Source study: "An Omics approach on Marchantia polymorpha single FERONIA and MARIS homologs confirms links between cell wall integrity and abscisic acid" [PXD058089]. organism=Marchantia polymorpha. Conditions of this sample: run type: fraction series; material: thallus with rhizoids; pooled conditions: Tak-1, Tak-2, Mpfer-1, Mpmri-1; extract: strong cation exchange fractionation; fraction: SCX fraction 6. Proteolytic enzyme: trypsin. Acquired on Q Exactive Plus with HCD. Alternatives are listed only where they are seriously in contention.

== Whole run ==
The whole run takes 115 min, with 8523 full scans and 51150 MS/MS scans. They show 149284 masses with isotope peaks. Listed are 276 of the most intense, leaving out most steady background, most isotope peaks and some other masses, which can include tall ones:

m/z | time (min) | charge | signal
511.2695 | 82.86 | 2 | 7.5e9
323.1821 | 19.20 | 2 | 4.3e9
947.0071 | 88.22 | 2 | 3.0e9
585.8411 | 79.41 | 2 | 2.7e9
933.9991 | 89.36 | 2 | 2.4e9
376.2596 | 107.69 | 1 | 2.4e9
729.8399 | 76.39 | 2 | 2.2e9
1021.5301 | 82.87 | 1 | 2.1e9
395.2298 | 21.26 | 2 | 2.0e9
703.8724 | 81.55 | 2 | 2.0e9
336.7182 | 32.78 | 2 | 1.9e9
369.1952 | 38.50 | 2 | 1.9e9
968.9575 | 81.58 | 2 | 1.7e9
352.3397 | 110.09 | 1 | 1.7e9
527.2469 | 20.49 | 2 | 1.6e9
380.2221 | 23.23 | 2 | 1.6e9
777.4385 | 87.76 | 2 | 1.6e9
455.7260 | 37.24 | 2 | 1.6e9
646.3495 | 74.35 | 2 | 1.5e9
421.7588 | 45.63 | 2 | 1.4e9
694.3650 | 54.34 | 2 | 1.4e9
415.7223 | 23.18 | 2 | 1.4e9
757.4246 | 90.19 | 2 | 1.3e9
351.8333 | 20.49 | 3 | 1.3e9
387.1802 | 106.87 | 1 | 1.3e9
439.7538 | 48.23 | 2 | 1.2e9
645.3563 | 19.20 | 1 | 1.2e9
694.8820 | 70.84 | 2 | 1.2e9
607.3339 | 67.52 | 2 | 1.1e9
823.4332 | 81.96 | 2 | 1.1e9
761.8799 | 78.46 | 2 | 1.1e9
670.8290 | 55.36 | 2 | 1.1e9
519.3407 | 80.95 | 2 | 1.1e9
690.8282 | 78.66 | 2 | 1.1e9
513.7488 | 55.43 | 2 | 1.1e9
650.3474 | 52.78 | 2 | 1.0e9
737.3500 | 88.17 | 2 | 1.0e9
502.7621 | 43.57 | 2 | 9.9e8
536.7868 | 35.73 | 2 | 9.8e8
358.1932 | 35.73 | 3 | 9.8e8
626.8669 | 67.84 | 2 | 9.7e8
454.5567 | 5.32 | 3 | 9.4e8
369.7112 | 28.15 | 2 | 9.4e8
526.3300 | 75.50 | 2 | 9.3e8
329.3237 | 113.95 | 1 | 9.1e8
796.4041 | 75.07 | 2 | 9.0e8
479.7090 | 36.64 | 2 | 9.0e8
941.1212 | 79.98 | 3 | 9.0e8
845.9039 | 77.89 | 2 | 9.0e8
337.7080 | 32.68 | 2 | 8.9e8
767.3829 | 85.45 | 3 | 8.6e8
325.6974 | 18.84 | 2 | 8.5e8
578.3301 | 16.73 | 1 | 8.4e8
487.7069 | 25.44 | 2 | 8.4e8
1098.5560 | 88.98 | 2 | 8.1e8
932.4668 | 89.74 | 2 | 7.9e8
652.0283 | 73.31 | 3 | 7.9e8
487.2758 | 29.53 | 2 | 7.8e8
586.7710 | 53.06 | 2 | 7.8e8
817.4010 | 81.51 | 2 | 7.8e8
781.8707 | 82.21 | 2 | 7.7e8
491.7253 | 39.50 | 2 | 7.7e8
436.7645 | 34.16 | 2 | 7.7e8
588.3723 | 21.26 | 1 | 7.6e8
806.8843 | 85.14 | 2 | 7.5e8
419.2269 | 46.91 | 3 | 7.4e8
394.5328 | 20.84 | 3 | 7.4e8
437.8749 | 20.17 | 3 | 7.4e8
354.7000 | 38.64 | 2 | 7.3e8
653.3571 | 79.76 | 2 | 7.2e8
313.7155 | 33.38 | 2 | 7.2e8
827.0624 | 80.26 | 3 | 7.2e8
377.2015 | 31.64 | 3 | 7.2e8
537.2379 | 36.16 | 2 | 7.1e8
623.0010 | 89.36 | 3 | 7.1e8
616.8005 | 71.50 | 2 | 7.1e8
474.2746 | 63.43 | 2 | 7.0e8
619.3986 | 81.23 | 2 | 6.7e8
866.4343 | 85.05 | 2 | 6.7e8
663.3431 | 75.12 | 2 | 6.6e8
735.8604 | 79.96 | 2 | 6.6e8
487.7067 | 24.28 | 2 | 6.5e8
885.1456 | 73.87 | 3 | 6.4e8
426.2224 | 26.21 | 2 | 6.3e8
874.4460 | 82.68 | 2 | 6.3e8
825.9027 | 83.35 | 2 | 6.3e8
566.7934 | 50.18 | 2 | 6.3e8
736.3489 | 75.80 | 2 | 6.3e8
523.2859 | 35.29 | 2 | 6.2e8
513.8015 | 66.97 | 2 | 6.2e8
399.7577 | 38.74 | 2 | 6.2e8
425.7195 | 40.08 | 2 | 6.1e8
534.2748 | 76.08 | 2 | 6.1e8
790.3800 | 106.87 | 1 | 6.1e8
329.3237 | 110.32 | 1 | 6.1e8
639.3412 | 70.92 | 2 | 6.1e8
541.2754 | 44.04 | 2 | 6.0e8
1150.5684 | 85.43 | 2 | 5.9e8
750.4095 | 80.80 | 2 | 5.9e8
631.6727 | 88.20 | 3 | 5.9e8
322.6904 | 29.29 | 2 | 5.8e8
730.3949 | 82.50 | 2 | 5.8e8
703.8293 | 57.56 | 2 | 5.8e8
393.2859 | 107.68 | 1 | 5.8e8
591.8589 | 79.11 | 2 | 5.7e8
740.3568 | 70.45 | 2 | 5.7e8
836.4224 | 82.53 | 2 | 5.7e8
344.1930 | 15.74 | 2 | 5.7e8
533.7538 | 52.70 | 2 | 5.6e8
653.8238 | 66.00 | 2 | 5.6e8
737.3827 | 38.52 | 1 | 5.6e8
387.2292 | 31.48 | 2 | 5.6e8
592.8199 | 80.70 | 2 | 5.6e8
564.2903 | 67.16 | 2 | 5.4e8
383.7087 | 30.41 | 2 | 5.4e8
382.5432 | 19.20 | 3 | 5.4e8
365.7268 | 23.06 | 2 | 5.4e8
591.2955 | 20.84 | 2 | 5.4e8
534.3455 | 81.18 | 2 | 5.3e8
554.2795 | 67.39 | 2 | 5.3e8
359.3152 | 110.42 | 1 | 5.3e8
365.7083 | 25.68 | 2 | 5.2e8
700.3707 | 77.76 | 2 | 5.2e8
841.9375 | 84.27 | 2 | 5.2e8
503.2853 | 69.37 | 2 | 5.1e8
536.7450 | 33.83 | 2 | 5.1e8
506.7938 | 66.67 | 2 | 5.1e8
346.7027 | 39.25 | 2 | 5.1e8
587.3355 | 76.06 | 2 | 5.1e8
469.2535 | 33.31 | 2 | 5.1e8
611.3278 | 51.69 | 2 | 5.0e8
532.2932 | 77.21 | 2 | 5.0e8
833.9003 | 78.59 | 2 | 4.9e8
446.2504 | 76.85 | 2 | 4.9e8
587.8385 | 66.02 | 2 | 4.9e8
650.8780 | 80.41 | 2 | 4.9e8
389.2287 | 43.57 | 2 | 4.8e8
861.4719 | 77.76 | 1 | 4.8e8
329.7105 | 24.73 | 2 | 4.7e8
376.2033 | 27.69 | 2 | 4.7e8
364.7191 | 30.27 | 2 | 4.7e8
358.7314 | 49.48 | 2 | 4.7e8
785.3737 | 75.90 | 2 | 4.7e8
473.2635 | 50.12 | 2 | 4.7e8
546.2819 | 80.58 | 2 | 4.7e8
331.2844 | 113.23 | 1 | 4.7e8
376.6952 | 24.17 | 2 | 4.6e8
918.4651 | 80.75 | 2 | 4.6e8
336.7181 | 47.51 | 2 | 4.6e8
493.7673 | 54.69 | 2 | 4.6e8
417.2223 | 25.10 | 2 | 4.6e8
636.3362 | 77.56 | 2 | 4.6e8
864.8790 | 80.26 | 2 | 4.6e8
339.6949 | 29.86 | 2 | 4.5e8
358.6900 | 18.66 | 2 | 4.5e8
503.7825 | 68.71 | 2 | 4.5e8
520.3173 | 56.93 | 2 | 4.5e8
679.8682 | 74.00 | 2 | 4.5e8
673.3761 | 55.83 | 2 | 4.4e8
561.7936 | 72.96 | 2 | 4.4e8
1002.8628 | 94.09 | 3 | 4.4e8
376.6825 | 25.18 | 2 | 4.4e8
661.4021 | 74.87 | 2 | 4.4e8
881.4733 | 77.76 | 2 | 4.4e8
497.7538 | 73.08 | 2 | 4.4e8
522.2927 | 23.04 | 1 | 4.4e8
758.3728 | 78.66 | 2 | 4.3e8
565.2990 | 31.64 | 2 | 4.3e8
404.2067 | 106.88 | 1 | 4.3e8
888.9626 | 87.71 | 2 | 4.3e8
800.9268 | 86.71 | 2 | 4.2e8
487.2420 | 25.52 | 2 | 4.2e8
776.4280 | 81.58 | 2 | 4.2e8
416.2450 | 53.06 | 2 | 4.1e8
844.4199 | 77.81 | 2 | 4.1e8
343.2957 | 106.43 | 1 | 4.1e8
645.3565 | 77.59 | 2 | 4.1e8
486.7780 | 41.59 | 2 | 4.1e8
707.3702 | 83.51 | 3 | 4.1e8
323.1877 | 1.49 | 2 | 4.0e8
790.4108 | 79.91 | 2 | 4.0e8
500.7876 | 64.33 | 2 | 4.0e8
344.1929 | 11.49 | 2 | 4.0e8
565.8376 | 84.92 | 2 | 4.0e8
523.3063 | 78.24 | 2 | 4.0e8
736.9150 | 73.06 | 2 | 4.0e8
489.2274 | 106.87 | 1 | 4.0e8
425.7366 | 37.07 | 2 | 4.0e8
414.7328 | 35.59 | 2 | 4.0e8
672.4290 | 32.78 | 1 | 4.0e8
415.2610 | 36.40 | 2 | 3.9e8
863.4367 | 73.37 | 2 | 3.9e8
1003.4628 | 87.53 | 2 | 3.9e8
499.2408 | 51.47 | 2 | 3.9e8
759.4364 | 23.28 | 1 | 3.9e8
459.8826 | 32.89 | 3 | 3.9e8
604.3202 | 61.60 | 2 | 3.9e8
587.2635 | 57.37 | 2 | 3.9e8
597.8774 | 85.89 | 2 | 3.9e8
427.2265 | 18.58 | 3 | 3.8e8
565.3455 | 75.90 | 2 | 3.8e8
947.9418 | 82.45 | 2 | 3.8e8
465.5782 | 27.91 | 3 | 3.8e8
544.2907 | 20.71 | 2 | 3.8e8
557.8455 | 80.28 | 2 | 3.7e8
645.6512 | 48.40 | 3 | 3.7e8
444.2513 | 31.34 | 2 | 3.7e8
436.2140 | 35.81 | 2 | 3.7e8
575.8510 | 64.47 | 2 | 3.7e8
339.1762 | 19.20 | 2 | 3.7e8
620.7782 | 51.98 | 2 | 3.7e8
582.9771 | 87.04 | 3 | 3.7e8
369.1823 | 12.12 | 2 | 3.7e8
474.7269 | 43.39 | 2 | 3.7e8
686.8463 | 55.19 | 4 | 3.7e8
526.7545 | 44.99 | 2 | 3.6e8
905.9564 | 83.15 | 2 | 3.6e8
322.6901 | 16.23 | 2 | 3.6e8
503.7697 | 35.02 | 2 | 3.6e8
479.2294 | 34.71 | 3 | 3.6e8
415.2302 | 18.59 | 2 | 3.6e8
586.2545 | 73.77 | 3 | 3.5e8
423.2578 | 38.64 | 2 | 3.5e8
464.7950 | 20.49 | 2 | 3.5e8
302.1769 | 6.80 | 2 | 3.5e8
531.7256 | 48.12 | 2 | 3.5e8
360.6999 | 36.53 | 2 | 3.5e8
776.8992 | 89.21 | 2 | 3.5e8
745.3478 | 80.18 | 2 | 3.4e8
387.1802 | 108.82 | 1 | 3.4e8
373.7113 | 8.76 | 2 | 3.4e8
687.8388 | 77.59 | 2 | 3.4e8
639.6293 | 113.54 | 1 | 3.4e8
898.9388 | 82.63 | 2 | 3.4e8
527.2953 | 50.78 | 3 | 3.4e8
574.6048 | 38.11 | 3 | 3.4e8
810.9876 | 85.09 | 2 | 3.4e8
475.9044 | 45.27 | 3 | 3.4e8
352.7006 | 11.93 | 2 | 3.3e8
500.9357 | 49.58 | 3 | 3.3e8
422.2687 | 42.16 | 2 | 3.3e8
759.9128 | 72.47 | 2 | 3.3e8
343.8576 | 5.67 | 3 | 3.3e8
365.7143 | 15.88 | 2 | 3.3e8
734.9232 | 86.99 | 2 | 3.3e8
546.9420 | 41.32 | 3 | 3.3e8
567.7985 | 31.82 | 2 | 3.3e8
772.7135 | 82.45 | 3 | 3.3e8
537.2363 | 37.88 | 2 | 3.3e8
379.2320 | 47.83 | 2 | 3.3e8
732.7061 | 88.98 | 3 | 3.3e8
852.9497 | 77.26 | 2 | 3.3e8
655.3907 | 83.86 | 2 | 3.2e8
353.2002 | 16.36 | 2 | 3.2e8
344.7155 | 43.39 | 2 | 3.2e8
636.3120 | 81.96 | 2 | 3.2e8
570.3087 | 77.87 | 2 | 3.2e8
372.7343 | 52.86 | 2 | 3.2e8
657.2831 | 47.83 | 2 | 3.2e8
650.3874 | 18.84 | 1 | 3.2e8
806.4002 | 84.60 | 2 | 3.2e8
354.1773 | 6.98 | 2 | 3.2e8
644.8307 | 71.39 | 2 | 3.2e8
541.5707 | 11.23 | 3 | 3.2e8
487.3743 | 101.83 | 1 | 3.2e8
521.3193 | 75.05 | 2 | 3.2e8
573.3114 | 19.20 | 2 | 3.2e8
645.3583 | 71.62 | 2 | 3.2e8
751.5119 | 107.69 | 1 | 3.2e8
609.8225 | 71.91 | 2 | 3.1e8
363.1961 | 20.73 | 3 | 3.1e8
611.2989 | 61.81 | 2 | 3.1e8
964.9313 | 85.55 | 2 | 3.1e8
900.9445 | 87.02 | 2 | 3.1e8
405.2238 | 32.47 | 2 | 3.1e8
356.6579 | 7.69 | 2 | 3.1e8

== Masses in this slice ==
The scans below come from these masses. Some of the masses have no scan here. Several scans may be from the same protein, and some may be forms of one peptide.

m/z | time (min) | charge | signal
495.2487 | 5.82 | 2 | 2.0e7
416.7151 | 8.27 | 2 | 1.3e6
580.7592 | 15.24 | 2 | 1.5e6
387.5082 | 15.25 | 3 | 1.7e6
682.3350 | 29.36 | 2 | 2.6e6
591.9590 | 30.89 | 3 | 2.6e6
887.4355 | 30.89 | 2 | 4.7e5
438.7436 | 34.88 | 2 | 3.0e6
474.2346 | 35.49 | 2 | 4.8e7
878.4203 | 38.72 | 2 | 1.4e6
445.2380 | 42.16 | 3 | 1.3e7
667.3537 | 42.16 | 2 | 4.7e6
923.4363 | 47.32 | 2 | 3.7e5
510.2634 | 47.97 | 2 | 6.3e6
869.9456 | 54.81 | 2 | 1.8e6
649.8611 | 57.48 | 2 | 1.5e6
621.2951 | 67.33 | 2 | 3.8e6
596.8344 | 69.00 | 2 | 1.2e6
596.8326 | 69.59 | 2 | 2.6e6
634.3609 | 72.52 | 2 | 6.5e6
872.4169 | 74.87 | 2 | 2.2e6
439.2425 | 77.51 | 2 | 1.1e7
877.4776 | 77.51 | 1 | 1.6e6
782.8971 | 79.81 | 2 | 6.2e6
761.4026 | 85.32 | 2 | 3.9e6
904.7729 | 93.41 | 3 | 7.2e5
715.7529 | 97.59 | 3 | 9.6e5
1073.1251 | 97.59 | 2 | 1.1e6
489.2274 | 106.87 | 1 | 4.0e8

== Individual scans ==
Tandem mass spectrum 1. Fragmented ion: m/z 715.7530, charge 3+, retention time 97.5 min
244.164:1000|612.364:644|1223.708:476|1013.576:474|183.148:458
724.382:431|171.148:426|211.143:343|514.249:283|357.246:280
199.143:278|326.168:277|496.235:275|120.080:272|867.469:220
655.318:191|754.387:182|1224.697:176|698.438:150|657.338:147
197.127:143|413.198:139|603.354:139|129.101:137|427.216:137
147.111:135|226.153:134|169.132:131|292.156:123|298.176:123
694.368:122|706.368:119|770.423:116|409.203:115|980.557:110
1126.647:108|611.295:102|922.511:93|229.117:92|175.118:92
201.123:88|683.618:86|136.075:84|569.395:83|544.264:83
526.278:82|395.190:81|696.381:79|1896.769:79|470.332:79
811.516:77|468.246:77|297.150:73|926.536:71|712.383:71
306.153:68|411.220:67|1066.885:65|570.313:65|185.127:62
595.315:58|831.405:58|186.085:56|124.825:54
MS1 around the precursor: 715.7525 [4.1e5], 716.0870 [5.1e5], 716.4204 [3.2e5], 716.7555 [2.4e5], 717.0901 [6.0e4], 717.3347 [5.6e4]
Ion assignments: 147.111 = y1+, 244.164 = y2+, 357.246 = y3+, 470.332 = y4+, 569.395 = y5+, 698.438 = y6+, 811.516 = y7+, 926.536 = y8+, 1013.576 = y9+, 1126.647 = y10+, 1223.708 = y11+, 612.364 = y11++, 199.143 = b2+, 712.383 = b7+, 922.511 = b9+, 129.101 = y1-H2O+, 226.153 = y2-H2O+, 603.354 = y11-H2O++, 867.469 = y16-NH3++, 694.368 = b7-H2O+, 171.148 = a2+, 169.132 = internal-VP-CO, 183.148 = internal-PI-CO, 197.127 = internal-VP, 201.123 = internal-LS, 211.143 = internal-PI, 229.117 = internal-VE, 298.176 = internal-SPI, 326.168 = internal-PVE, 413.198 = internal-PLSD, 427.216 = internal-PVET, 514.249 = internal-PVETS, 611.295 = internal-PVETSP
Best match: VVPVETSPIPLSDLEVIIPK [secure, 99%]
Protein: RNA-binding S4 domain-containing protein (Mp_7g17000, A0AAF6C0M4)

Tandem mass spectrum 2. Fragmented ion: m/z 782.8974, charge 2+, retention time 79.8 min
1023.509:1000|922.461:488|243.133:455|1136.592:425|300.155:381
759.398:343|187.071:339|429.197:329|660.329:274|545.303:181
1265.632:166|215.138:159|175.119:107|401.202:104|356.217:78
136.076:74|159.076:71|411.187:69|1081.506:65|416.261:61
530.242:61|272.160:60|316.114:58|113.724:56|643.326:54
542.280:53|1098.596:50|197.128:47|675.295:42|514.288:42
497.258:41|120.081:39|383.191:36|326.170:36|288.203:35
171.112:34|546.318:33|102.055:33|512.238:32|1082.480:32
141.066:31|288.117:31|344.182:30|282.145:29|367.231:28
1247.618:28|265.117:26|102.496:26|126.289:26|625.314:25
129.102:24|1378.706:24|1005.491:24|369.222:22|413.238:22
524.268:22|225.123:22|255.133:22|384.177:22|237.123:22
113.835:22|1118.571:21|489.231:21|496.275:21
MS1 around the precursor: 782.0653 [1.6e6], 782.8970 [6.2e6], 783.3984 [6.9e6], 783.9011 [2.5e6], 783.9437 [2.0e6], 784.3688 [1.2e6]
Ion assignments: 175.119 = y1+, 288.203 = y2+, 416.261 = y3+, 545.303 = y4+, 660.329 = y5+, 759.398 = y6+, 922.461 = y7+, 1023.509 = y8+, 1136.592 = y9+, 1265.632 = y10+, 1378.706 = y11+, 187.071 = b2+, 300.155 = b3+, 429.197 = b4+, 542.280 = b5+, 643.326 = b6+, 1005.491 = y8-H2O+, 1118.571 = y9-H2O+, 1247.618 = y10-H2O+, 282.145 = b3-H2O+, 411.187 = b4-H2O+, 524.268 = b5-H2O+, 625.314 = b6-H2O+, 159.076 = a2+, 272.160 = a3+, 401.202 = a4+, 514.288 = a5+, 197.128 = internal-IT-H2O, 215.138 = internal-IT, 225.123 = internal-EL-H2O, 237.123 = internal-TY-CO, 243.133 = internal-EL, 265.117 = internal-TY, 326.170 = internal-EIT-H2O, 344.182 = internal-EIT, 356.217 = internal-LEI, 102.055 = immonium E, 136.076 = immonium Y
Best match: GELEITYVDEQLR [secure, 99%]
Protein: Plastid lipid-associated protein/fibrillin conserved domain-containing protein (Mp_1g00160, A0AAF6AJV4)

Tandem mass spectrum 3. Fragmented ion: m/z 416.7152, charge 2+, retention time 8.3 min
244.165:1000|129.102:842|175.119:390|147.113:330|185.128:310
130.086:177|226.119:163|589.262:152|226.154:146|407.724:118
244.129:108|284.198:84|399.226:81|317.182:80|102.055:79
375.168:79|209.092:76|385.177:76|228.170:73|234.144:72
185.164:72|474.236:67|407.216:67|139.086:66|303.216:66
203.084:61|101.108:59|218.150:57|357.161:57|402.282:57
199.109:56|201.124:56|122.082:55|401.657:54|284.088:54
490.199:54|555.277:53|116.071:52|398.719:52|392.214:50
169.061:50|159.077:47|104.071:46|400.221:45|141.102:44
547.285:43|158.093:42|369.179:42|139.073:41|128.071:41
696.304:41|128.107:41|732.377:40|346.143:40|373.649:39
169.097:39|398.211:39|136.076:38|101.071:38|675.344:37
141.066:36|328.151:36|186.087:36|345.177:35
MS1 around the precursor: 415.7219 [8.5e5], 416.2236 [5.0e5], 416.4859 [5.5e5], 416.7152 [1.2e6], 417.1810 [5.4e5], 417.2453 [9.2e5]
Ion assignments: 147.113 = y1+, 244.165 = y2+, 244.129 = b2+, 375.168 = b3+, 474.236 = b4+, 589.262 = b5+, 129.102 = y1-H2O+, 130.086 = y1-NH3+, 226.154 = y2-H2O+, 226.119 = b2-H2O+, 357.161 = b3-H2O+, 346.143 = internal-MVD, 101.108 = immonium K
Best match: DKMVDPK [favoured, 70%]
Protein: Pirin-like protein (Mp_5g19670, A0AAF6BK55), if the peptide is right

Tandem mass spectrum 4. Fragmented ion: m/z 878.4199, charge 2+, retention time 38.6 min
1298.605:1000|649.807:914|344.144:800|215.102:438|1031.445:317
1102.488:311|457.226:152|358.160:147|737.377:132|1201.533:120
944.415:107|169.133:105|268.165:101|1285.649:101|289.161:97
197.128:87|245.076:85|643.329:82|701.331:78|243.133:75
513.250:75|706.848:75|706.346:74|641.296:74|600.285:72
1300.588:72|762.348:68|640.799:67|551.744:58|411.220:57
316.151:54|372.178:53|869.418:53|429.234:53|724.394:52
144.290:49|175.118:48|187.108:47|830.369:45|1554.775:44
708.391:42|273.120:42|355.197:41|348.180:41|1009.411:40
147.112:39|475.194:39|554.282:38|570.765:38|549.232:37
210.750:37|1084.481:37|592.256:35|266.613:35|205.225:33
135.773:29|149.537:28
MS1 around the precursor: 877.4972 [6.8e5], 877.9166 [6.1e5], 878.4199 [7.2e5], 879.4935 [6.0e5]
Ion assignments: 175.118 = y1+, 289.161 = y2+, 513.250 = y4+, 600.285 = y5+, 701.331 = y6+, 830.369 = y7+, 944.415 = y8+, 1031.445 = y9+, 1102.488 = y10+, 551.744 = y10++, 1298.605 = y12+, 649.807 = y12++, 706.346 = y13++, 215.102 = b2+, 344.144 = b3+, 457.226 = b4+, 554.282 = b5+, 724.394 = b7+, 1084.481 = y10-H2O+, 640.799 = y12-H2O++, 641.296 = y12-NH3++, 762.348 = y14-NH3++, 187.108 = a2+, 316.151 = a3+, 429.234 = a4+, 169.133 = internal-PV-CO, 197.128 = internal-PV, 243.133 = internal-EL, 245.076 = internal-DE, 268.165 = internal-PVA, 273.120 = internal-ASN, 355.197 = internal-PVAS, 358.160 = internal-DEL, 706.848 = y13++ 13C
Best match: VDELPVASNETSSHNR with an M+1 precursor [secure, 99%]
Protein: Nudix hydrolase domain-containing protein (AXG93_960s1250, A0A176VFE0)

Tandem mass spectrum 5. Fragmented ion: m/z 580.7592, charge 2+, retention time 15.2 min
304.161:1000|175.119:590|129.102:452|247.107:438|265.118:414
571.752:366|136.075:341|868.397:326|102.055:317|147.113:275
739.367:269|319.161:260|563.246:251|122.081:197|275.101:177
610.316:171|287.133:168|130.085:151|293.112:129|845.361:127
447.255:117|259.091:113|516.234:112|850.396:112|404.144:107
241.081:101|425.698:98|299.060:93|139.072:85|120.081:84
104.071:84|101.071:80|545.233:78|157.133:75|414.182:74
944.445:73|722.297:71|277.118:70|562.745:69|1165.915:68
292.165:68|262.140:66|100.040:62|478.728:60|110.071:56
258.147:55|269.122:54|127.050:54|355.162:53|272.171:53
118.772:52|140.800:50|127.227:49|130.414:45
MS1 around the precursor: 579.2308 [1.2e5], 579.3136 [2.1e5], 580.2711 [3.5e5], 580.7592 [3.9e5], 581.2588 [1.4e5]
Ion assignments: 147.113 = y1+, 262.140 = y2+, 319.161 = y3+, 447.255 = y4+, 610.316 = y5+, 739.367 = y6+, 868.397 = y7+, 516.234 = y8++, 293.112 = b2+, 129.102 = y1-H2O+, 130.085 = y1-NH3+, 850.396 = y7-H2O+, 425.698 = y7-H2O++, 275.101 = b2-H2O+, 404.144 = b3-H2O+, 102.055 = a1+, 265.118 = a2+, 571.752 = prec-H2O++, 241.081 = internal-EE-H2O, 259.091 = internal-EE, 292.165 = internal-YK, 136.075 = immonium Y
Best match: EYEEYKGDK [secure, 99%]
Protein: Light-regulated protein (AXG93_2960s1340, A0A176W967)

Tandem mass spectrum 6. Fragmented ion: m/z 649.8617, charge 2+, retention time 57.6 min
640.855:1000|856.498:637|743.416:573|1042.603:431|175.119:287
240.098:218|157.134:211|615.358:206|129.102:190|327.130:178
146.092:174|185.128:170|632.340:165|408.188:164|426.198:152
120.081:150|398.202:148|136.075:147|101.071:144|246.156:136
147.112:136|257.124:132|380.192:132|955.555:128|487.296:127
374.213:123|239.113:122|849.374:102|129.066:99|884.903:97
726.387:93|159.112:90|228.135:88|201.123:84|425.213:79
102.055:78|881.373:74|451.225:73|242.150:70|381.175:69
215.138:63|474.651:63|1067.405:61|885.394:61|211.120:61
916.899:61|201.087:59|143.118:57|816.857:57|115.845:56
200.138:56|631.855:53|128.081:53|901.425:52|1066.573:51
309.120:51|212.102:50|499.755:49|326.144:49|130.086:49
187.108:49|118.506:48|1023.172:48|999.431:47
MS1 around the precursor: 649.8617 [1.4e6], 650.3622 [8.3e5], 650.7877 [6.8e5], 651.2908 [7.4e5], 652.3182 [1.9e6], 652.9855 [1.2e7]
Ion assignments: 175.119 = y1+, 246.156 = y2+, 374.213 = y3+, 487.296 = y4+, 615.358 = y5+, 743.416 = y6+, 856.498 = y7+, 1042.603 = y9+, 257.124 = b2+, 726.387 = y6-NH3+, 239.113 = b2-H2O+, 240.098 = b2-NH3+, 326.144 = b3-H2O+, 327.130 = b3-NH3+, 425.213 = b4-H2O+, 426.198 = b4-NH3+, 101.071 = a1+, 640.855 = prec-H2O++, 159.112 = internal-SV-CO, 187.108 = internal-SV, 242.150 = internal-IQ
Best match: QQSVIQQLQAR [secure, 99%]
Protein: glutamine--fructose-6-phosphate transaminase (isomerizing) (MARPO_0131s0027, A0A2R6W861)

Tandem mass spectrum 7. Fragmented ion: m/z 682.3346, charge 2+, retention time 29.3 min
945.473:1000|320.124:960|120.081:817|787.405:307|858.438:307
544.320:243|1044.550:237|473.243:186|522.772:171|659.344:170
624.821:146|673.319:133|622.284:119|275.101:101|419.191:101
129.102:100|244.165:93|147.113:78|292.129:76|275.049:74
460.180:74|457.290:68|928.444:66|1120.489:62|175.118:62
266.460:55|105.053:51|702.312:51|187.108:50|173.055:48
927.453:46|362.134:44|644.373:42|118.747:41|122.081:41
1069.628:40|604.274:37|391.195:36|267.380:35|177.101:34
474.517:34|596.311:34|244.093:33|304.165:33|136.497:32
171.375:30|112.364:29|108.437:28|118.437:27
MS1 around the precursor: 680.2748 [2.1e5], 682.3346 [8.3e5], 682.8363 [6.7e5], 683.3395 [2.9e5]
Ion assignments: 147.113 = y1+, 244.165 = y2+, 457.290 = y4+, 544.320 = y5+, 659.344 = y6+, 787.405 = y7+, 858.438 = y8+, 945.473 = y9+, 473.243 = y9++, 1044.550 = y10+, 522.772 = y10++, 596.311 = y11++, 624.821 = y12++, 173.055 = b2+, 320.124 = b3+, 419.191 = b4+, 1120.489 = b11+, 129.102 = y1-H2O+, 927.453 = y9-H2O+, 928.444 = y9-NH3+, 292.129 = a3+, 391.195 = a4+, 673.319 = prec-H2O++, 187.108 = internal-VS, 244.093 = internal-QD, 304.165 = internal-GFV, 120.081 = immonium F
Best match: DGFVSAQDSGRPK [secure, 99%]
Protein: glutamine--fructose-6-phosphate transaminase (isomerizing) (MARPO_0131s0027, A0A2R6W861)

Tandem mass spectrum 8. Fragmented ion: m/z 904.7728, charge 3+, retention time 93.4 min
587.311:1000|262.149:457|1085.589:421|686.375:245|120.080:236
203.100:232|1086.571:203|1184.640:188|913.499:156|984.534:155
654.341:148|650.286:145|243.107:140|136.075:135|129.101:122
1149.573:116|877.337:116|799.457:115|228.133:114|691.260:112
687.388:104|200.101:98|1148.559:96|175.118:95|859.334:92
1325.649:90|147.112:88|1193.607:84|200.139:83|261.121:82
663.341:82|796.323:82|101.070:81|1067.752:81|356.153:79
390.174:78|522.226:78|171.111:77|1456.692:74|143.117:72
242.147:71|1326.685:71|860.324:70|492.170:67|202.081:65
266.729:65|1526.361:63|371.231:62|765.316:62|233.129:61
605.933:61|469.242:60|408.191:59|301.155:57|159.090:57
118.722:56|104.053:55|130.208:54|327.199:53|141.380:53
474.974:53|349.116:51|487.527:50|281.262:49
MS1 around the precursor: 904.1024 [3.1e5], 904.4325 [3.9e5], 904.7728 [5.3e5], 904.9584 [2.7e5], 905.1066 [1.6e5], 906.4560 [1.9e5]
Ion assignments: 175.118 = y1+, 262.149 = y2+, 587.311 = y5+, 686.375 = y6+, 799.457 = y7+, 913.499 = y8+, 984.534 = y9+, 1085.589 = y10+, 1184.640 = y11+, 200.101 = b2+, 691.260 = b6+, 877.337 = b7+, 859.334 = b7-H2O+, 860.324 = b7-NH3+, 200.139 = internal-QV-CO, 228.133 = internal-QV, 243.107 = internal-QN, 261.121 = internal-PY, 327.199 = internal-NLV, 390.174 = internal-FNQ, 492.170 = internal-NM[Oxidation]ET, 522.226 = internal-PYFN, 650.286 = internal-PYFNQ, 101.070 = immonium Q, 104.053 = immonium M, 120.080 = immonium F, 136.075 = immonium Y, 159.090 = immonium W
Best match: AQNM[Oxidation]ETWPYFNQVTANLVPIDSR with an M+2 precursor [probable, 95%]
Protein: Plastid lipid-associated protein/fibrillin conserved domain-containing protein (Mp_1g00160, A0AAF6AJV4)

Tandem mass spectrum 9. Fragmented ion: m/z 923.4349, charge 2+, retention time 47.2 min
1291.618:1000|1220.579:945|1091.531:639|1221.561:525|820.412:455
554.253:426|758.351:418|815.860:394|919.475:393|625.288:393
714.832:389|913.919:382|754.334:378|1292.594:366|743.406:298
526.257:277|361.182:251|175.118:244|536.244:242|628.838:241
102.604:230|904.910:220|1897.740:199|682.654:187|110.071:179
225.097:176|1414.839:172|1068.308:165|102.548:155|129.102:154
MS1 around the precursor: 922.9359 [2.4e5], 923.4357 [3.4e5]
Ion assignments: 175.118 = y1+, 361.182 = y3+, 820.412 = y8+, 919.475 = y9+, 1091.531 = y11+, 1220.579 = y12+, 1291.618 = y13+, 714.832 = y14++, 758.351 = y15++, 815.860 = y16++, 554.253 = b5+, 625.288 = b6+, 754.334 = b7+, 536.244 = b5-H2O+, 526.257 = a5+, 913.919 = prec-H2O++, 225.097 = internal-SH, 110.071 = immonium H
Best match: TLDSHAEGDVSSSVVGER with an M+1 precursor [secure, 99%]
Protein: FPL domain-containing protein (Mp_3g05320, A0AAF6AXN0)

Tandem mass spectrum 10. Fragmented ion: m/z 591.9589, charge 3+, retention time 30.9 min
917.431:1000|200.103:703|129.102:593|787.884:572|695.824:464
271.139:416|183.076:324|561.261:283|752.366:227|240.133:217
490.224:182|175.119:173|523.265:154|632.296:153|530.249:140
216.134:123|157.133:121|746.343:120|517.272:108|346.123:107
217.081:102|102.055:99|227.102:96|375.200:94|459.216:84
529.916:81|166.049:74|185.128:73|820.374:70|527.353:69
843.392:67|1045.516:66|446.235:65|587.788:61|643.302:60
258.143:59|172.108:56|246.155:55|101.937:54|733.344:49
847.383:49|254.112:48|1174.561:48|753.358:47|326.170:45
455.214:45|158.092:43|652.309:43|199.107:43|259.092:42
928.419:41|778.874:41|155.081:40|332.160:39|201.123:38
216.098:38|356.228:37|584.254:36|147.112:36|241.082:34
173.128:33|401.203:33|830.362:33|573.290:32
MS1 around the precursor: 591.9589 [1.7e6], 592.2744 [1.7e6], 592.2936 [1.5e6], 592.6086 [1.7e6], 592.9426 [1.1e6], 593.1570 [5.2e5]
Ion assignments: 175.119 = y1+, 446.235 = y4+, 517.272 = y5+, 733.344 = y7+, 820.374 = y8+, 917.431 = y9+, 459.216 = y9++, 1045.516 = y10+, 523.265 = y10++, 1174.561 = y11+, 587.788 = y11++, 652.309 = y12++, 695.824 = y13++, 752.366 = y14++, 787.884 = y15++, 200.103 = b2+, 271.139 = b3+, 158.092 = y1-NH3+, 643.302 = y12-H2O++, 778.874 = y15-H2O++, 183.076 = b2-NH3+, 254.112 = b3-NH3+, 172.108 = a2+, 157.133 = internal-AI-CO, 173.128 = internal-IS-CO, 185.128 = internal-AI, 201.123 = internal-IS, 217.081 = internal-SE, 240.133 = internal-EK-H2O, 241.082 = internal-EE-H2O, 258.143 = internal-EK, 259.092 = internal-EE, 346.123 = internal-SEE, 401.203 = internal-AISE, 102.055 = immonium E
Best match: AQAISEEKPSSEAGVDR [secure, 99%]
Protein: Light-regulated protein (AXG93_2960s1340, A0A176W967)
Likely interfering peptide: SKPEVEEETNAADEAR [z=3] - 216.134 = b2+, 246.155 = y2+, 375.200 = y3+, 490.224 = y4+, 561.261 = y5+, 632.296 = y6+, 746.343 = y7+, 847.383 = y8+, 928.419 = b8+

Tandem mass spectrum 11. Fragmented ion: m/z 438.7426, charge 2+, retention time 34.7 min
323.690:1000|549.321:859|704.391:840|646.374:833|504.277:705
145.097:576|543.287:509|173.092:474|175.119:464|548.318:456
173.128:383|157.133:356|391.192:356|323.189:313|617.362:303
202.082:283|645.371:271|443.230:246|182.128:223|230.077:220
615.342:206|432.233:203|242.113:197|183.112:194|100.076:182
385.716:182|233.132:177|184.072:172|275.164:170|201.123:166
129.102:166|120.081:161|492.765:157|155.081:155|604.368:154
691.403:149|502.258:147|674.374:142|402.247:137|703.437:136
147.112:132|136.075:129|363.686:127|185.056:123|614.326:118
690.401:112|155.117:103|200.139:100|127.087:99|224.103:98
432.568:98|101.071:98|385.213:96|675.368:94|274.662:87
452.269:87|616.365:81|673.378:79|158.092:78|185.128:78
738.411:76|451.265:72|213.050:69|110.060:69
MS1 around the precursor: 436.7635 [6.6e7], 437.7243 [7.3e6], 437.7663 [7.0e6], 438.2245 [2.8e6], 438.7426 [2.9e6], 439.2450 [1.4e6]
Ion assignments: 175.119 = y1+, 391.192 = y3+, 504.277 = y4+, 617.362 = y5+, 704.391 = y6+, 173.092 = b2+, 158.092 = y1-NH3+, 155.081 = b2-H2O+, 242.113 = b3-H2O+, 145.097 = a2+
Best match: ATSLLTDR [secure, 99%]
Protein: mRNA decay factor PAT1 domain-containing protein (AXG93_1860s1070, A0A176VEC5)

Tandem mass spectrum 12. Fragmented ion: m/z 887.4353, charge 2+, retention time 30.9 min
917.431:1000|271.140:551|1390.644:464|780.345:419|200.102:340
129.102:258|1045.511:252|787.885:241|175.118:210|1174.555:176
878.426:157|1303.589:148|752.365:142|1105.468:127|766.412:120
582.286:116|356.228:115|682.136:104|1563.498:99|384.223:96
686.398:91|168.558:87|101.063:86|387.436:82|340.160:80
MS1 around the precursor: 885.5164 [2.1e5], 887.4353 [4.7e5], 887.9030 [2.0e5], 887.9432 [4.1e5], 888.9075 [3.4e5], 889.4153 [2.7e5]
Same neutral mass as scan 10, in a different charge state and at about the same time. Shared peaks include scan 10's b2+, b3+, y1+, y9+, y10+, y11+, y14++ and y15++.
Ion assignments: 175.118 = y1+, 917.431 = y9+, 1045.511 = y10+, 1174.555 = y11+, 1390.644 = y13+, 752.365 = y14++, 787.885 = y15++, 200.102 = b2+, 271.140 = b3+, 384.223 = b4+, 582.286 = b6-H2O+, 356.228 = a4+, 878.426 = prec-H2O++
Best match: AQAISEEKPSSEAGVDR [secure, 99%]
Protein: Light-regulated protein (AXG93_2960s1340, A0A176W967)

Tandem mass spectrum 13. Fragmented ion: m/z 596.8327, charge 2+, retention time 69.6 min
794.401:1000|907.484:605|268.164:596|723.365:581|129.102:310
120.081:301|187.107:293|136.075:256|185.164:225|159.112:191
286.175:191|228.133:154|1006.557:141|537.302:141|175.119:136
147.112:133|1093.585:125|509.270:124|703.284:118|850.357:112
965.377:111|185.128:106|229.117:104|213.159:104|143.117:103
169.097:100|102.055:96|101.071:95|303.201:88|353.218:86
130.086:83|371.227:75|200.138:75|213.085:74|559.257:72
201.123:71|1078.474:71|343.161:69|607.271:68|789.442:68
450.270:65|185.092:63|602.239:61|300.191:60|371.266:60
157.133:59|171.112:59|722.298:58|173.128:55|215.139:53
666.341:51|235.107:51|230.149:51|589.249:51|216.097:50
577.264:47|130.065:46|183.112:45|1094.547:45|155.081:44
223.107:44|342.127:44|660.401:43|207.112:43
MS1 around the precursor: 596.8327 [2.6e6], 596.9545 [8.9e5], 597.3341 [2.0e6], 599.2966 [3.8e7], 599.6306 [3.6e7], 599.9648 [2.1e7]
Ion assignments: 147.112 = y1+, 303.201 = y3+, 450.270 = y4+, 537.302 = y5+, 666.341 = y6+, 723.365 = y7+, 794.401 = y8+, 907.484 = y9+, 1006.557 = y10+, 1093.585 = y11+, 187.107 = b2+, 286.175 = b3+, 129.102 = y1-H2O+, 130.086 = y1-NH3+, 169.097 = b2-H2O+, 268.164 = b3-H2O+, 159.112 = a2+, 157.133 = internal-IA-CO, 185.128 = internal-IA, 185.164 = internal-VI-CO, 207.112 = internal-SF-CO, 213.159 = internal-VI, 235.107 = internal-SF, 300.191 = internal-SVI, 371.227 = internal-SVIA, 102.055 = immonium E, 120.081 = immonium F
Best match: VSVIAGESFGVK [secure, 99%]
Protein: Pirin-like protein (Mp_5g19670, A0AAF6BK55)

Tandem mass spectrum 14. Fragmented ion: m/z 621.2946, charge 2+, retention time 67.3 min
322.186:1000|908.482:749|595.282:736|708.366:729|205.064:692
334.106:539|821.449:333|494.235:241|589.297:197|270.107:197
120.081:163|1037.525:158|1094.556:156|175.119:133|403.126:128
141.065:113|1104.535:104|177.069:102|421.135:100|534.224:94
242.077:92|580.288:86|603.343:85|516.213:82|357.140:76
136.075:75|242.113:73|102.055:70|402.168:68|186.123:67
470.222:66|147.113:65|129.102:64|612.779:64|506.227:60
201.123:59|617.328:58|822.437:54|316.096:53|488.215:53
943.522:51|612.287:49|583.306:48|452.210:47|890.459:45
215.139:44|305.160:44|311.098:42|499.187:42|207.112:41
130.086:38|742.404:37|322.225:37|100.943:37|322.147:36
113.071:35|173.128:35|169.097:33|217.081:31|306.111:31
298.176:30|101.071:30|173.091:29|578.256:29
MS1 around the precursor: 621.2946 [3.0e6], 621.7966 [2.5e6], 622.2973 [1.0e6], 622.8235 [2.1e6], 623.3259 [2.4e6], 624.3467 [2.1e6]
Ion assignments: 175.119 = y1+, 322.186 = y2+, 494.235 = y4+, 595.282 = y5+, 708.366 = y6+, 821.449 = y7+, 908.482 = y8+, 1037.525 = y9+, 205.064 = b2+, 334.106 = b3+, 421.135 = b4+, 534.224 = b5+, 305.160 = y2-NH3+, 578.256 = y5-NH3+, 141.065 = b2-CH4SO+, 270.107 = b3-CH4SO+, 316.096 = b3-H2O+, 357.140 = b4-CH4SO+, 403.126 = b4-H2O+, 470.222 = b5-CH4SO+, 516.213 = b5-H2O+, 583.306 = b6-CH4SO+, 177.069 = a2+, 306.111 = a3+, 506.227 = a5+, 589.297 = prec-CH4SO++, 612.287 = prec-H2O++, 612.779 = prec-NH3++, 173.128 = internal-SL-CO, 201.123 = internal-SL, 215.139 = internal-IT, 217.081 = internal-ES, 102.055 = immonium E, 120.081 = immonium F
Best match: M[Oxidation]GESLITGDFR [secure, 99%]
Protein: mRNA decay factor PAT1 domain-containing protein (AXG93_1860s1070, A0A176VEC5)

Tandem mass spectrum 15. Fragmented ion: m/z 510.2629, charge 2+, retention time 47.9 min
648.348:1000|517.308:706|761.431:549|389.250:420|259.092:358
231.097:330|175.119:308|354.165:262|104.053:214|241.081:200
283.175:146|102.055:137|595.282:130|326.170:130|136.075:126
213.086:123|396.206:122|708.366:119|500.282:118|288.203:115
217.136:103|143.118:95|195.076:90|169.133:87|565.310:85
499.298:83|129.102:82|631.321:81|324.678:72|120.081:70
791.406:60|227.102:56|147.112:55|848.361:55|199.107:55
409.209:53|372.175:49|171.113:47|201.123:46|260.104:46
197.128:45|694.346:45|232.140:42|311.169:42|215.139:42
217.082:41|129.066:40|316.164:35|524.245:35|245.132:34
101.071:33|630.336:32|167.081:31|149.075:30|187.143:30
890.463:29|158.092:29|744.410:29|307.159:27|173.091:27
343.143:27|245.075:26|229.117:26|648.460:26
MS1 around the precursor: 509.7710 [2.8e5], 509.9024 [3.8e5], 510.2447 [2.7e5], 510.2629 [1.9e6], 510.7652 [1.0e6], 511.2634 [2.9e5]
Ion assignments: 175.119 = y1+, 288.203 = y2+, 389.250 = y3+, 517.308 = y4+, 648.348 = y5+, 324.678 = y5++, 761.431 = y6+, 259.092 = b2+, 372.175 = b3+, 158.092 = y1-NH3+, 499.298 = y4-H2O+, 500.282 = y4-NH3+, 630.336 = y5-H2O+, 631.321 = y5-NH3+, 316.164 = y5-NH3++, 744.410 = y6-NH3+, 241.081 = b2-H2O+, 354.165 = b3-H2O+, 102.055 = a1+, 231.097 = a2+, 187.143 = internal-TI-CO, 197.128 = internal-TI-H2O, 215.139 = internal-TI, 217.136 = internal-IM-CO, 245.132 = internal-IM, 260.104 = internal-MQ, 101.071 = immonium Q, 104.053 = immonium M
Best match: EEIMQTIR [secure, 99%]
Protein: Pirin-like protein (Mp_5g19670, A0AAF6BK55)

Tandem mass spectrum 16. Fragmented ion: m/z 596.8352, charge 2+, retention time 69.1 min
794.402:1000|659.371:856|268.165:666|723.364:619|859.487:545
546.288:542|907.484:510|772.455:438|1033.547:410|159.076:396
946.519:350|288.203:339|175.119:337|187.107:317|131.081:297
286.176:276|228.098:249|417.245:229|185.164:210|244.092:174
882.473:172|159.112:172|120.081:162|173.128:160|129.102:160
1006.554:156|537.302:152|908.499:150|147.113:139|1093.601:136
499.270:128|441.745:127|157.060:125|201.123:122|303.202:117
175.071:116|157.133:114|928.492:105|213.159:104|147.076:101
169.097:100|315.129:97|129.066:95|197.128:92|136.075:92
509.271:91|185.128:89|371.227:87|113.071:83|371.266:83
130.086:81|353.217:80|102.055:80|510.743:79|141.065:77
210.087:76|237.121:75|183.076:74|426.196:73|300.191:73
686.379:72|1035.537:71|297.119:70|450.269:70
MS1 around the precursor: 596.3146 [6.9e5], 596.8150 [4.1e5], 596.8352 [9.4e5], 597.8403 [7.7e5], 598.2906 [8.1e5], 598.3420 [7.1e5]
The same precursor as scan 13. Recurring here: scan 13's y1+, y3+, y4+, y5+, y7+, y8+, y9+ and y10+.
Ion assignments: 147.113 = y1+, 303.202 = y3+, 450.269 = y4+, 537.302 = y5+, 723.364 = y7+, 794.402 = y8+, 907.484 = y9+, 1006.554 = y10+, 187.107 = b2+, 286.176 = b3+, 129.102 = y1-H2O+, 130.086 = y1-NH3+, 169.097 = b2-H2O+, 268.165 = b3-H2O+, 159.112 = a2+, 300.191 = internal-SVI, 371.227 = internal-SVIA, 102.055 = immonium E, 120.081 = immonium F
Best match: VSVIAGESFGVK [secure, 99%]
Protein: Pirin-like protein (Mp_5g19670, A0AAF6BK55)

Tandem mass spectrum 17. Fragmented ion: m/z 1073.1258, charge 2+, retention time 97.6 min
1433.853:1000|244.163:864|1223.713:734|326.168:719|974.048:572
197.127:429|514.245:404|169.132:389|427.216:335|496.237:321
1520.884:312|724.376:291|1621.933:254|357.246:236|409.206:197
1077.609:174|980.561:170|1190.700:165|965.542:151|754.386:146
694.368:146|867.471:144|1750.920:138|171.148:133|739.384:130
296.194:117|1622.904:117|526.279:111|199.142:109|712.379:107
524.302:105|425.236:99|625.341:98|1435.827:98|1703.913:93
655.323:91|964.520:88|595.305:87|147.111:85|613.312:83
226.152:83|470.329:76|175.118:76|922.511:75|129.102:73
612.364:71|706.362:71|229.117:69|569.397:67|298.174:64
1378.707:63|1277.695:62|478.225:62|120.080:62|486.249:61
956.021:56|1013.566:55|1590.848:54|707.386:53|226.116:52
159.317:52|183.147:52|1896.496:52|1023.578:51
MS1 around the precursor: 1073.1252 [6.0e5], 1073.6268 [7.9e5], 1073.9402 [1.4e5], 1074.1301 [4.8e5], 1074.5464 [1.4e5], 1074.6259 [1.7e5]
The same neutral mass as scan 1, in a different charge state and at about the same time. Shared peaks include that scan's b9+, y1+, y2+, y3+, y4+, y5+, y11+ and y11++.
Ion assignments: 147.111 = y1+, 244.163 = y2+, 357.246 = y3+, 470.329 = y4+, 569.397 = y5+, 1223.713 = y11+, 612.364 = y11++, 1433.853 = y13+, 1520.884 = y14+, 1621.933 = y15+, 974.048 = y18++, 1023.578 = y19++, 199.142 = b2+, 296.194 = b3+, 524.302 = b5+, 712.379 = b7+, 922.511 = b9+, 129.102 = y1-H2O+, 226.152 = y2-H2O+, 867.471 = y16-NH3++, 965.542 = y18-NH3++, 694.368 = b7-H2O+, 171.148 = a2+, 169.132 = internal-VP-CO, 197.127 = internal-VP, 229.117 = internal-VE, 298.174 = internal-SPI, 326.168 = internal-PVE, 425.236 = internal-VPVE, 427.216 = internal-PVET, 514.245 = internal-PVETS, 526.279 = internal-PLSDL, 655.323 = internal-PLSDLE
Best match: VVPVETSPIPLSDLEVIIPK [secure, 98%]
Protein: RNA-binding S4 domain-containing protein (Mp_7g17000, A0AAF6C0M4)

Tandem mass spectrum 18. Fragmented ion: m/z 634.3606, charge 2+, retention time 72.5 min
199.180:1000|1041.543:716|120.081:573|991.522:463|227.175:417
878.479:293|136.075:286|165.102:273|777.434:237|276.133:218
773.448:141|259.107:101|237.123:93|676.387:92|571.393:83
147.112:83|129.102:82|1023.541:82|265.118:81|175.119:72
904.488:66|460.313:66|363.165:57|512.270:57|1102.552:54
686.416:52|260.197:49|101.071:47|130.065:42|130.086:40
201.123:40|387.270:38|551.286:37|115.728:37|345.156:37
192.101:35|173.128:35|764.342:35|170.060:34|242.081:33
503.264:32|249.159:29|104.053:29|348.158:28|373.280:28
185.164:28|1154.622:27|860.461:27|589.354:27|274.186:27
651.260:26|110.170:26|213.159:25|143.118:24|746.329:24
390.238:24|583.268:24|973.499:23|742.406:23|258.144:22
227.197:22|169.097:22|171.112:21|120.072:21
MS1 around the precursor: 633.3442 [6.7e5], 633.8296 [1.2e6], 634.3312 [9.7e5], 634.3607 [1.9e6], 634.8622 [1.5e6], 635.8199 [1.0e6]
Ion assignments: 147.112 = y1+, 260.197 = y2+, 373.280 = y3+, 460.313 = y4+, 589.354 = y5+, 676.387 = y6+, 777.434 = y7+, 878.479 = y8+, 1041.543 = y9+, 1154.622 = y10+, 227.175 = b2+, 390.238 = b3+, 129.102 = y1-H2O+, 130.086 = y1-NH3+, 1023.541 = y9-H2O+, 512.270 = y9-H2O++, 199.180 = a2+, 173.128 = internal-SI-CO, 201.123 = internal-SI, 237.123 = internal-YT-CO, 265.118 = internal-YT, 136.075 = immonium Y
Best match: LIYTTSESILK [secure, 99%]
Protein: Plastid lipid-associated protein/fibrillin conserved domain-containing protein (Mp_1g00160, A0AAF6AJV4)

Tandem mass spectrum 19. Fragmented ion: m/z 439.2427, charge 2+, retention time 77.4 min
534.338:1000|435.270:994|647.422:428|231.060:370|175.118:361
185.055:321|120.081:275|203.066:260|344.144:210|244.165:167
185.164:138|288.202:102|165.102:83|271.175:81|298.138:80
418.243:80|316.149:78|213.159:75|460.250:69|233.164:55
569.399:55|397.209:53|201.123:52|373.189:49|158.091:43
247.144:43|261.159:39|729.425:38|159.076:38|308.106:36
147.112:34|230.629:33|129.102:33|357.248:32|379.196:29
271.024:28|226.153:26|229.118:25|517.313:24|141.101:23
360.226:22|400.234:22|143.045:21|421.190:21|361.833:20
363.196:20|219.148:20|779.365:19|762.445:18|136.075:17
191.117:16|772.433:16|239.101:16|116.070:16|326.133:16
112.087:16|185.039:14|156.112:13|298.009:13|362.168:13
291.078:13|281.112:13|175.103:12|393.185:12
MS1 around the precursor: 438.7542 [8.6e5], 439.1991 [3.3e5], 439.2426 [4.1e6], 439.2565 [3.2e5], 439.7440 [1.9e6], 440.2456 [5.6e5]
Ion assignments: 175.118 = y1+, 288.202 = y2+, 435.270 = y3+, 534.338 = y4+, 647.422 = y5+, 762.445 = y6+, 231.060 = b2+, 344.144 = b3+, 158.091 = y1-NH3+, 271.175 = y2-NH3+, 418.243 = y3-NH3+, 517.313 = y4-NH3+, 326.133 = b3-H2O+, 203.066 = a2+, 316.149 = a3+, 185.164 = internal-LV-CO, 201.123 = internal-DL-CO, 213.159 = internal-LV, 219.148 = internal-VF-CO, 229.118 = internal-DL, 233.164 = internal-FL-CO, 247.144 = internal-VF, 261.159 = internal-FL, 360.226 = internal-LVF, 112.087 = immonium R-NH3, 120.081 = immonium F
Best match: DDLVFLR [secure, 99%]
Protein: mRNA decay factor PAT1 domain-containing protein (AXG93_1860s1070, A0A176VEC5)

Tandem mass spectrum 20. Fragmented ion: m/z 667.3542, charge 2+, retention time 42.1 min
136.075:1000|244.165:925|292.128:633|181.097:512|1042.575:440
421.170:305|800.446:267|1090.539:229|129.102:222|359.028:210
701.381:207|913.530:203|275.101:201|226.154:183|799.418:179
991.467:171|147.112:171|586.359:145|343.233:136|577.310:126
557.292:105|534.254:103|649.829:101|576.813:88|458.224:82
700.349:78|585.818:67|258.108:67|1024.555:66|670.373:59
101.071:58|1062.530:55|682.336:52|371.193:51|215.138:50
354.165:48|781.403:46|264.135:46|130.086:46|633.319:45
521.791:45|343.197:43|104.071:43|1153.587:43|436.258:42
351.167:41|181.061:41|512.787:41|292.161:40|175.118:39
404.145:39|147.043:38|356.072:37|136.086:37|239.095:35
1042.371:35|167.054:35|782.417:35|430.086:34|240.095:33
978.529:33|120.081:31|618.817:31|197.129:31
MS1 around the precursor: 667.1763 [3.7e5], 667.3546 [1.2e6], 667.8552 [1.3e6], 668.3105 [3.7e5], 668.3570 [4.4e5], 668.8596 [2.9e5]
Ion assignments: 147.112 = y1+, 244.165 = y2+, 343.233 = y3+, 586.359 = y5+, 701.381 = y6+, 800.446 = y7+, 913.530 = y8+, 1042.575 = y9+, 521.791 = y9++, 585.818 = y10++, 292.128 = b2+, 421.170 = b3+, 534.254 = b4+, 633.319 = b5+, 991.467 = b8+, 1090.539 = b9+, 129.102 = y1-H2O+, 130.086 = y1-NH3+, 226.154 = y2-H2O+, 1024.555 = y9-H2O+, 512.787 = y9-H2O++, 576.813 = y10-H2O++, 577.310 = y10-NH3++, 275.101 = b2-NH3+, 404.145 = b3-NH3+, 264.135 = a2+, 197.129 = internal-VP, 240.095 = internal-QE-H2O, 258.108 = internal-QE, 343.197 = internal-VDK, 371.193 = internal-QEL, 458.224 = internal-VDKD, 101.071 = immonium Q, 136.075 = immonium Y
Best match: YQELVDKDVPK [secure, 99%]
Protein: Pirin-like protein (Mp_5g19670, A0AAF6BK55)

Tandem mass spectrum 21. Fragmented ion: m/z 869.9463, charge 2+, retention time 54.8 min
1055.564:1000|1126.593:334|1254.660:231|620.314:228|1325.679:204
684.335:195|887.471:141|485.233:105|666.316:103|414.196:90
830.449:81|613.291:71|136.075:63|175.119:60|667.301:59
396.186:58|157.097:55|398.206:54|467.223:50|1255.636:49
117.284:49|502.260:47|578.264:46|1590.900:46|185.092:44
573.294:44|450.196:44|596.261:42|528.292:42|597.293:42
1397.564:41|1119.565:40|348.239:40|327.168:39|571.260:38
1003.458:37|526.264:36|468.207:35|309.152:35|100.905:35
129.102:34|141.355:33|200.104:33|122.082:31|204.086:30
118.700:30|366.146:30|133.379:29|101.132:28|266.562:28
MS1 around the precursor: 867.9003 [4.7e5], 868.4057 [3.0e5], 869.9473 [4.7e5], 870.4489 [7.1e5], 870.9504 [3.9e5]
Ion assignments: 175.119 = y1+, 620.314 = y5+, 830.449 = y7+, 887.471 = y8+, 1055.564 = y10+, 528.292 = y10++, 1126.593 = y11+, 1254.660 = y12+, 1325.679 = y13+, 185.092 = b2+, 414.196 = b4+, 485.233 = b5+, 613.291 = b6+, 684.335 = b7+, 1119.565 = b12+, 396.186 = b4-H2O+, 467.223 = b5-H2O+, 468.207 = b5-NH3+, 596.261 = b6-NH3+, 666.316 = b7-H2O+, 667.301 = b7-NH3+, 1255.636 = b14-H2O+, 157.097 = a2+, 200.104 = internal-QA, 309.152 = internal-PTQ-H2O, 327.168 = internal-PTQ, 398.206 = internal-PTQA, 526.264 = internal-PTQAQ, 597.293 = internal-PTQAQA, 136.075 = immonium Y
Best match: SPTQAQAPAGPLPGQYR [secure, 99%]
Protein: mRNA decay factor PAT1 domain-containing protein (AXG93_1860s1070, A0A176VEC5)

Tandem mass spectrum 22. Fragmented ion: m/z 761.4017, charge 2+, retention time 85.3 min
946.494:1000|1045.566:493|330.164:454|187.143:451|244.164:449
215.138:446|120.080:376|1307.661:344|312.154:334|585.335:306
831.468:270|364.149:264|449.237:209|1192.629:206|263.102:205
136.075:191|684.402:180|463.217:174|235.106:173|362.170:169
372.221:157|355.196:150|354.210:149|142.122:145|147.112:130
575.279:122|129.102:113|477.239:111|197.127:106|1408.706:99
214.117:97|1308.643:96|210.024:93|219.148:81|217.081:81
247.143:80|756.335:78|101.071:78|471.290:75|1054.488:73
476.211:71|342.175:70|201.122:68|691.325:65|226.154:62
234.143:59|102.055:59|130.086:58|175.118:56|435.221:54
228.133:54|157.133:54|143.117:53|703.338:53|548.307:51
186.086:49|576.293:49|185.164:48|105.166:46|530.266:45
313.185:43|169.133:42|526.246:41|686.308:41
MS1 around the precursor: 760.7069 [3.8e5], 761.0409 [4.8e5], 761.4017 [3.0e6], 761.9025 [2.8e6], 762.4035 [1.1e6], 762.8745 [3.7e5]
Ion assignments: 147.112 = y1+, 244.164 = y2+, 372.221 = y3+, 471.290 = y4+, 585.335 = y5+, 684.402 = y6+, 831.468 = y7+, 946.494 = y8+, 1045.566 = y9+, 1192.629 = y10+, 1307.661 = y11+, 1408.706 = y12+, 215.138 = b2+, 330.164 = b3+, 691.325 = b6+, 129.102 = y1-H2O+, 130.086 = y1-NH3+, 226.154 = y2-H2O+, 354.210 = y3-H2O+, 355.196 = y3-NH3+, 197.127 = b2-H2O+, 312.154 = b3-H2O+, 187.143 = a2+, 214.117 = internal-VN, 217.081 = internal-TD, 219.148 = internal-FV-CO, 228.133 = internal-VQ, 235.106 = internal-DF-CO, 247.143 = internal-FV, 263.102 = internal-DF, 313.185 = internal-VNV, 342.175 = internal-NVQ, 362.170 = internal-DFV, 364.149 = internal-TDF, 463.217 = internal-TDFV, 476.211 = internal-DFVN, 101.071 = immonium Q, 120.080 = immonium F
Best match: ITDFVDFVNVQPK [secure, 99%]
Protein: FPL domain-containing protein (Mp_3g05320, A0AAF6AXN0)

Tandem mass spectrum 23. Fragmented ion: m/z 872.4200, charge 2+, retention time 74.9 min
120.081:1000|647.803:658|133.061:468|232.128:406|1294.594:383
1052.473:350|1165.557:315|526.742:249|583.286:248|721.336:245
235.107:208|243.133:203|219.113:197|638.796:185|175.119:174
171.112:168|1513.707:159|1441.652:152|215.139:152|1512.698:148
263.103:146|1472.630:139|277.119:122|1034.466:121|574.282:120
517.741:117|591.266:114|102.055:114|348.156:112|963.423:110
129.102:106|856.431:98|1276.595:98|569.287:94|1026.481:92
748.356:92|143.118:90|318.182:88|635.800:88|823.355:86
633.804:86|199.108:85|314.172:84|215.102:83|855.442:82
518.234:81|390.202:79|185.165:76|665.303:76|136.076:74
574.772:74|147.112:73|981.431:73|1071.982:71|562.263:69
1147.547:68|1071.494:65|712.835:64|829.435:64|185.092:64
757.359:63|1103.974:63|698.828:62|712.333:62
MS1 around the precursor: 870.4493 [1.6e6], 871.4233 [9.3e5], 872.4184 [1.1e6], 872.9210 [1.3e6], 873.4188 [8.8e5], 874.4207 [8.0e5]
Ion assignments: none
Best match: not identified

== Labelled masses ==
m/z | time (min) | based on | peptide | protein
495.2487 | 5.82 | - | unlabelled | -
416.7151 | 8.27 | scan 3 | DKMVDPK (uncertain) | Pirin-like protein (A0AAF6BK55), if the peptide is right
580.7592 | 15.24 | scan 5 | EYEEYKGDK | Light-regulated protein (A0A176W967)
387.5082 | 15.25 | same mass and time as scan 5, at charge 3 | EYEEYKGDK | Light-regulated protein (A0A176W967)
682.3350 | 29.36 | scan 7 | DGFVSAQDSGRPK | glutamine--fructose-6-phosphate transaminase (isomerizing) (A0A2R6W861)
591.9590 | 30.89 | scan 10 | AQAISEEKPSSEAGVDR | Light-regulated protein (A0A176W967)
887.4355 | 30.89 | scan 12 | AQAISEEKPSSEAGVDR | Light-regulated protein (A0A176W967)
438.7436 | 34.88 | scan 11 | ATSLLTDR | mRNA decay factor PAT1 domain-containing protein (A0A176VEC5)
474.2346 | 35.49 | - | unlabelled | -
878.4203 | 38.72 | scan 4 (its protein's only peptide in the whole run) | VDELPVASNETSSHNR with an M+1 precursor | Nudix hydrolase domain-containing protein (A0A176VFE0) (rests on one peptide)
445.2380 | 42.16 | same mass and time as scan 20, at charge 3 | YQELVDKDVPK | Pirin-like protein (A0AAF6BK55)
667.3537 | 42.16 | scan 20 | YQELVDKDVPK | Pirin-like protein (A0AAF6BK55)
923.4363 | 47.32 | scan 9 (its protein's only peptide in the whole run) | TLDSHAEGDVSSSVVGER with an M+1 precursor | FPL domain-containing protein (A0AAF6AXN0) (rests on one peptide)
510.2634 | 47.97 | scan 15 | EEIMQTIR | Pirin-like protein (A0AAF6BK55)
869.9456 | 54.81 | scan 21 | SPTQAQAPAGPLPGQYR | mRNA decay factor PAT1 domain-containing protein (A0A176VEC5)
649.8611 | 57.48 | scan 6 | QQSVIQQLQAR | glutamine--fructose-6-phosphate transaminase (isomerizing) (A0A2R6W861)
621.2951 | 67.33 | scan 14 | M[Oxidation]GESLITGDFR | mRNA decay factor PAT1 domain-containing protein (A0A176VEC5)
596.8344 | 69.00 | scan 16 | VSVIAGESFGVK | Pirin-like protein (A0AAF6BK55)
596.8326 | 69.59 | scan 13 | VSVIAGESFGVK | Pirin-like protein (A0AAF6BK55)
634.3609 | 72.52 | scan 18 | LIYTTSESILK | Plastid lipid-associated protein/fibrillin conserved domain-containing protein (A0AAF6AJV4)
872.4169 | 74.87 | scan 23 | unlabelled | -
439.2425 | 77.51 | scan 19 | DDLVFLR | mRNA decay factor PAT1 domain-containing protein (A0A176VEC5)
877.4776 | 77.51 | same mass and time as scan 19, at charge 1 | DDLVFLR | mRNA decay factor PAT1 domain-containing protein (A0A176VEC5)
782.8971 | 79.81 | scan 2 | GELEITYVDEQLR | Plastid lipid-associated protein/fibrillin conserved domain-containing protein (A0AAF6AJV4)
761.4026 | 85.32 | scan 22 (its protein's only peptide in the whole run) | ITDFVDFVNVQPK | FPL domain-containing protein (A0AAF6AXN0) (rests on one peptide)
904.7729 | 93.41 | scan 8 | AQNM[Oxidation]ETWPYFNQVTANLVPIDSR with an M+2 precursor | Plastid lipid-associated protein/fibrillin conserved domain-containing protein (A0AAF6AJV4)
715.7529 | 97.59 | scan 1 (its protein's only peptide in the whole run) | VVPVETSPIPLSDLEVIIPK | RNA-binding S4 domain-containing protein (A0AAF6C0M4) (rests on one peptide)
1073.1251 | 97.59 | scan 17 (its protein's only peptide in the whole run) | VVPVETSPIPLSDLEVIIPK | RNA-binding S4 domain-containing protein (A0AAF6C0M4) (rests on one peptide)
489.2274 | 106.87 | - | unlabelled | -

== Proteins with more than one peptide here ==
- Scans 2, 8 and 18: 3 peptides of Plastid lipid-associated protein/fibrillin conserved domain-containing protein (Mp_1g00160, A0AAF6AJV4). These scans cover residues 150-160, 184-206 and 231-243 of its 266 residues.
- Scans 5, 10 and 12: 2 peptides of Light-regulated protein (AXG93_2960s1340, A0A176W967). These scans cover residues 200-225 of its 254 residues.
- Scans 6 and 7: 2 peptides of glutamine--fructose-6-phosphate transaminase (isomerizing) (MARPO_0131s0027, A0A2R6W861). These scans cover residues 243-255 and 613-623 of its 694 residues.
- Scans 9 and 22: 2 peptides of FPL domain-containing protein (Mp_3g05320, A0AAF6AXN0). These scans cover residues 521-533 and 654-671 of its 889 residues.
- Scans 11, 14, 19 and 21: 4 peptides of mRNA decay factor PAT1 domain-containing protein (AXG93_1860s1070, A0A176VEC5). These scans cover residues 412-428, 541-551, 793-799 and 909-916 of its 1026 residues.
- Scans 13, 15, 16 and 20: 3 peptides of Pirin-like protein (Mp_5g19670, A0AAF6BK55). These scans cover residues 216-226, 234-245 and 346-353 of its 375 residues. Scan 3 may belong here too.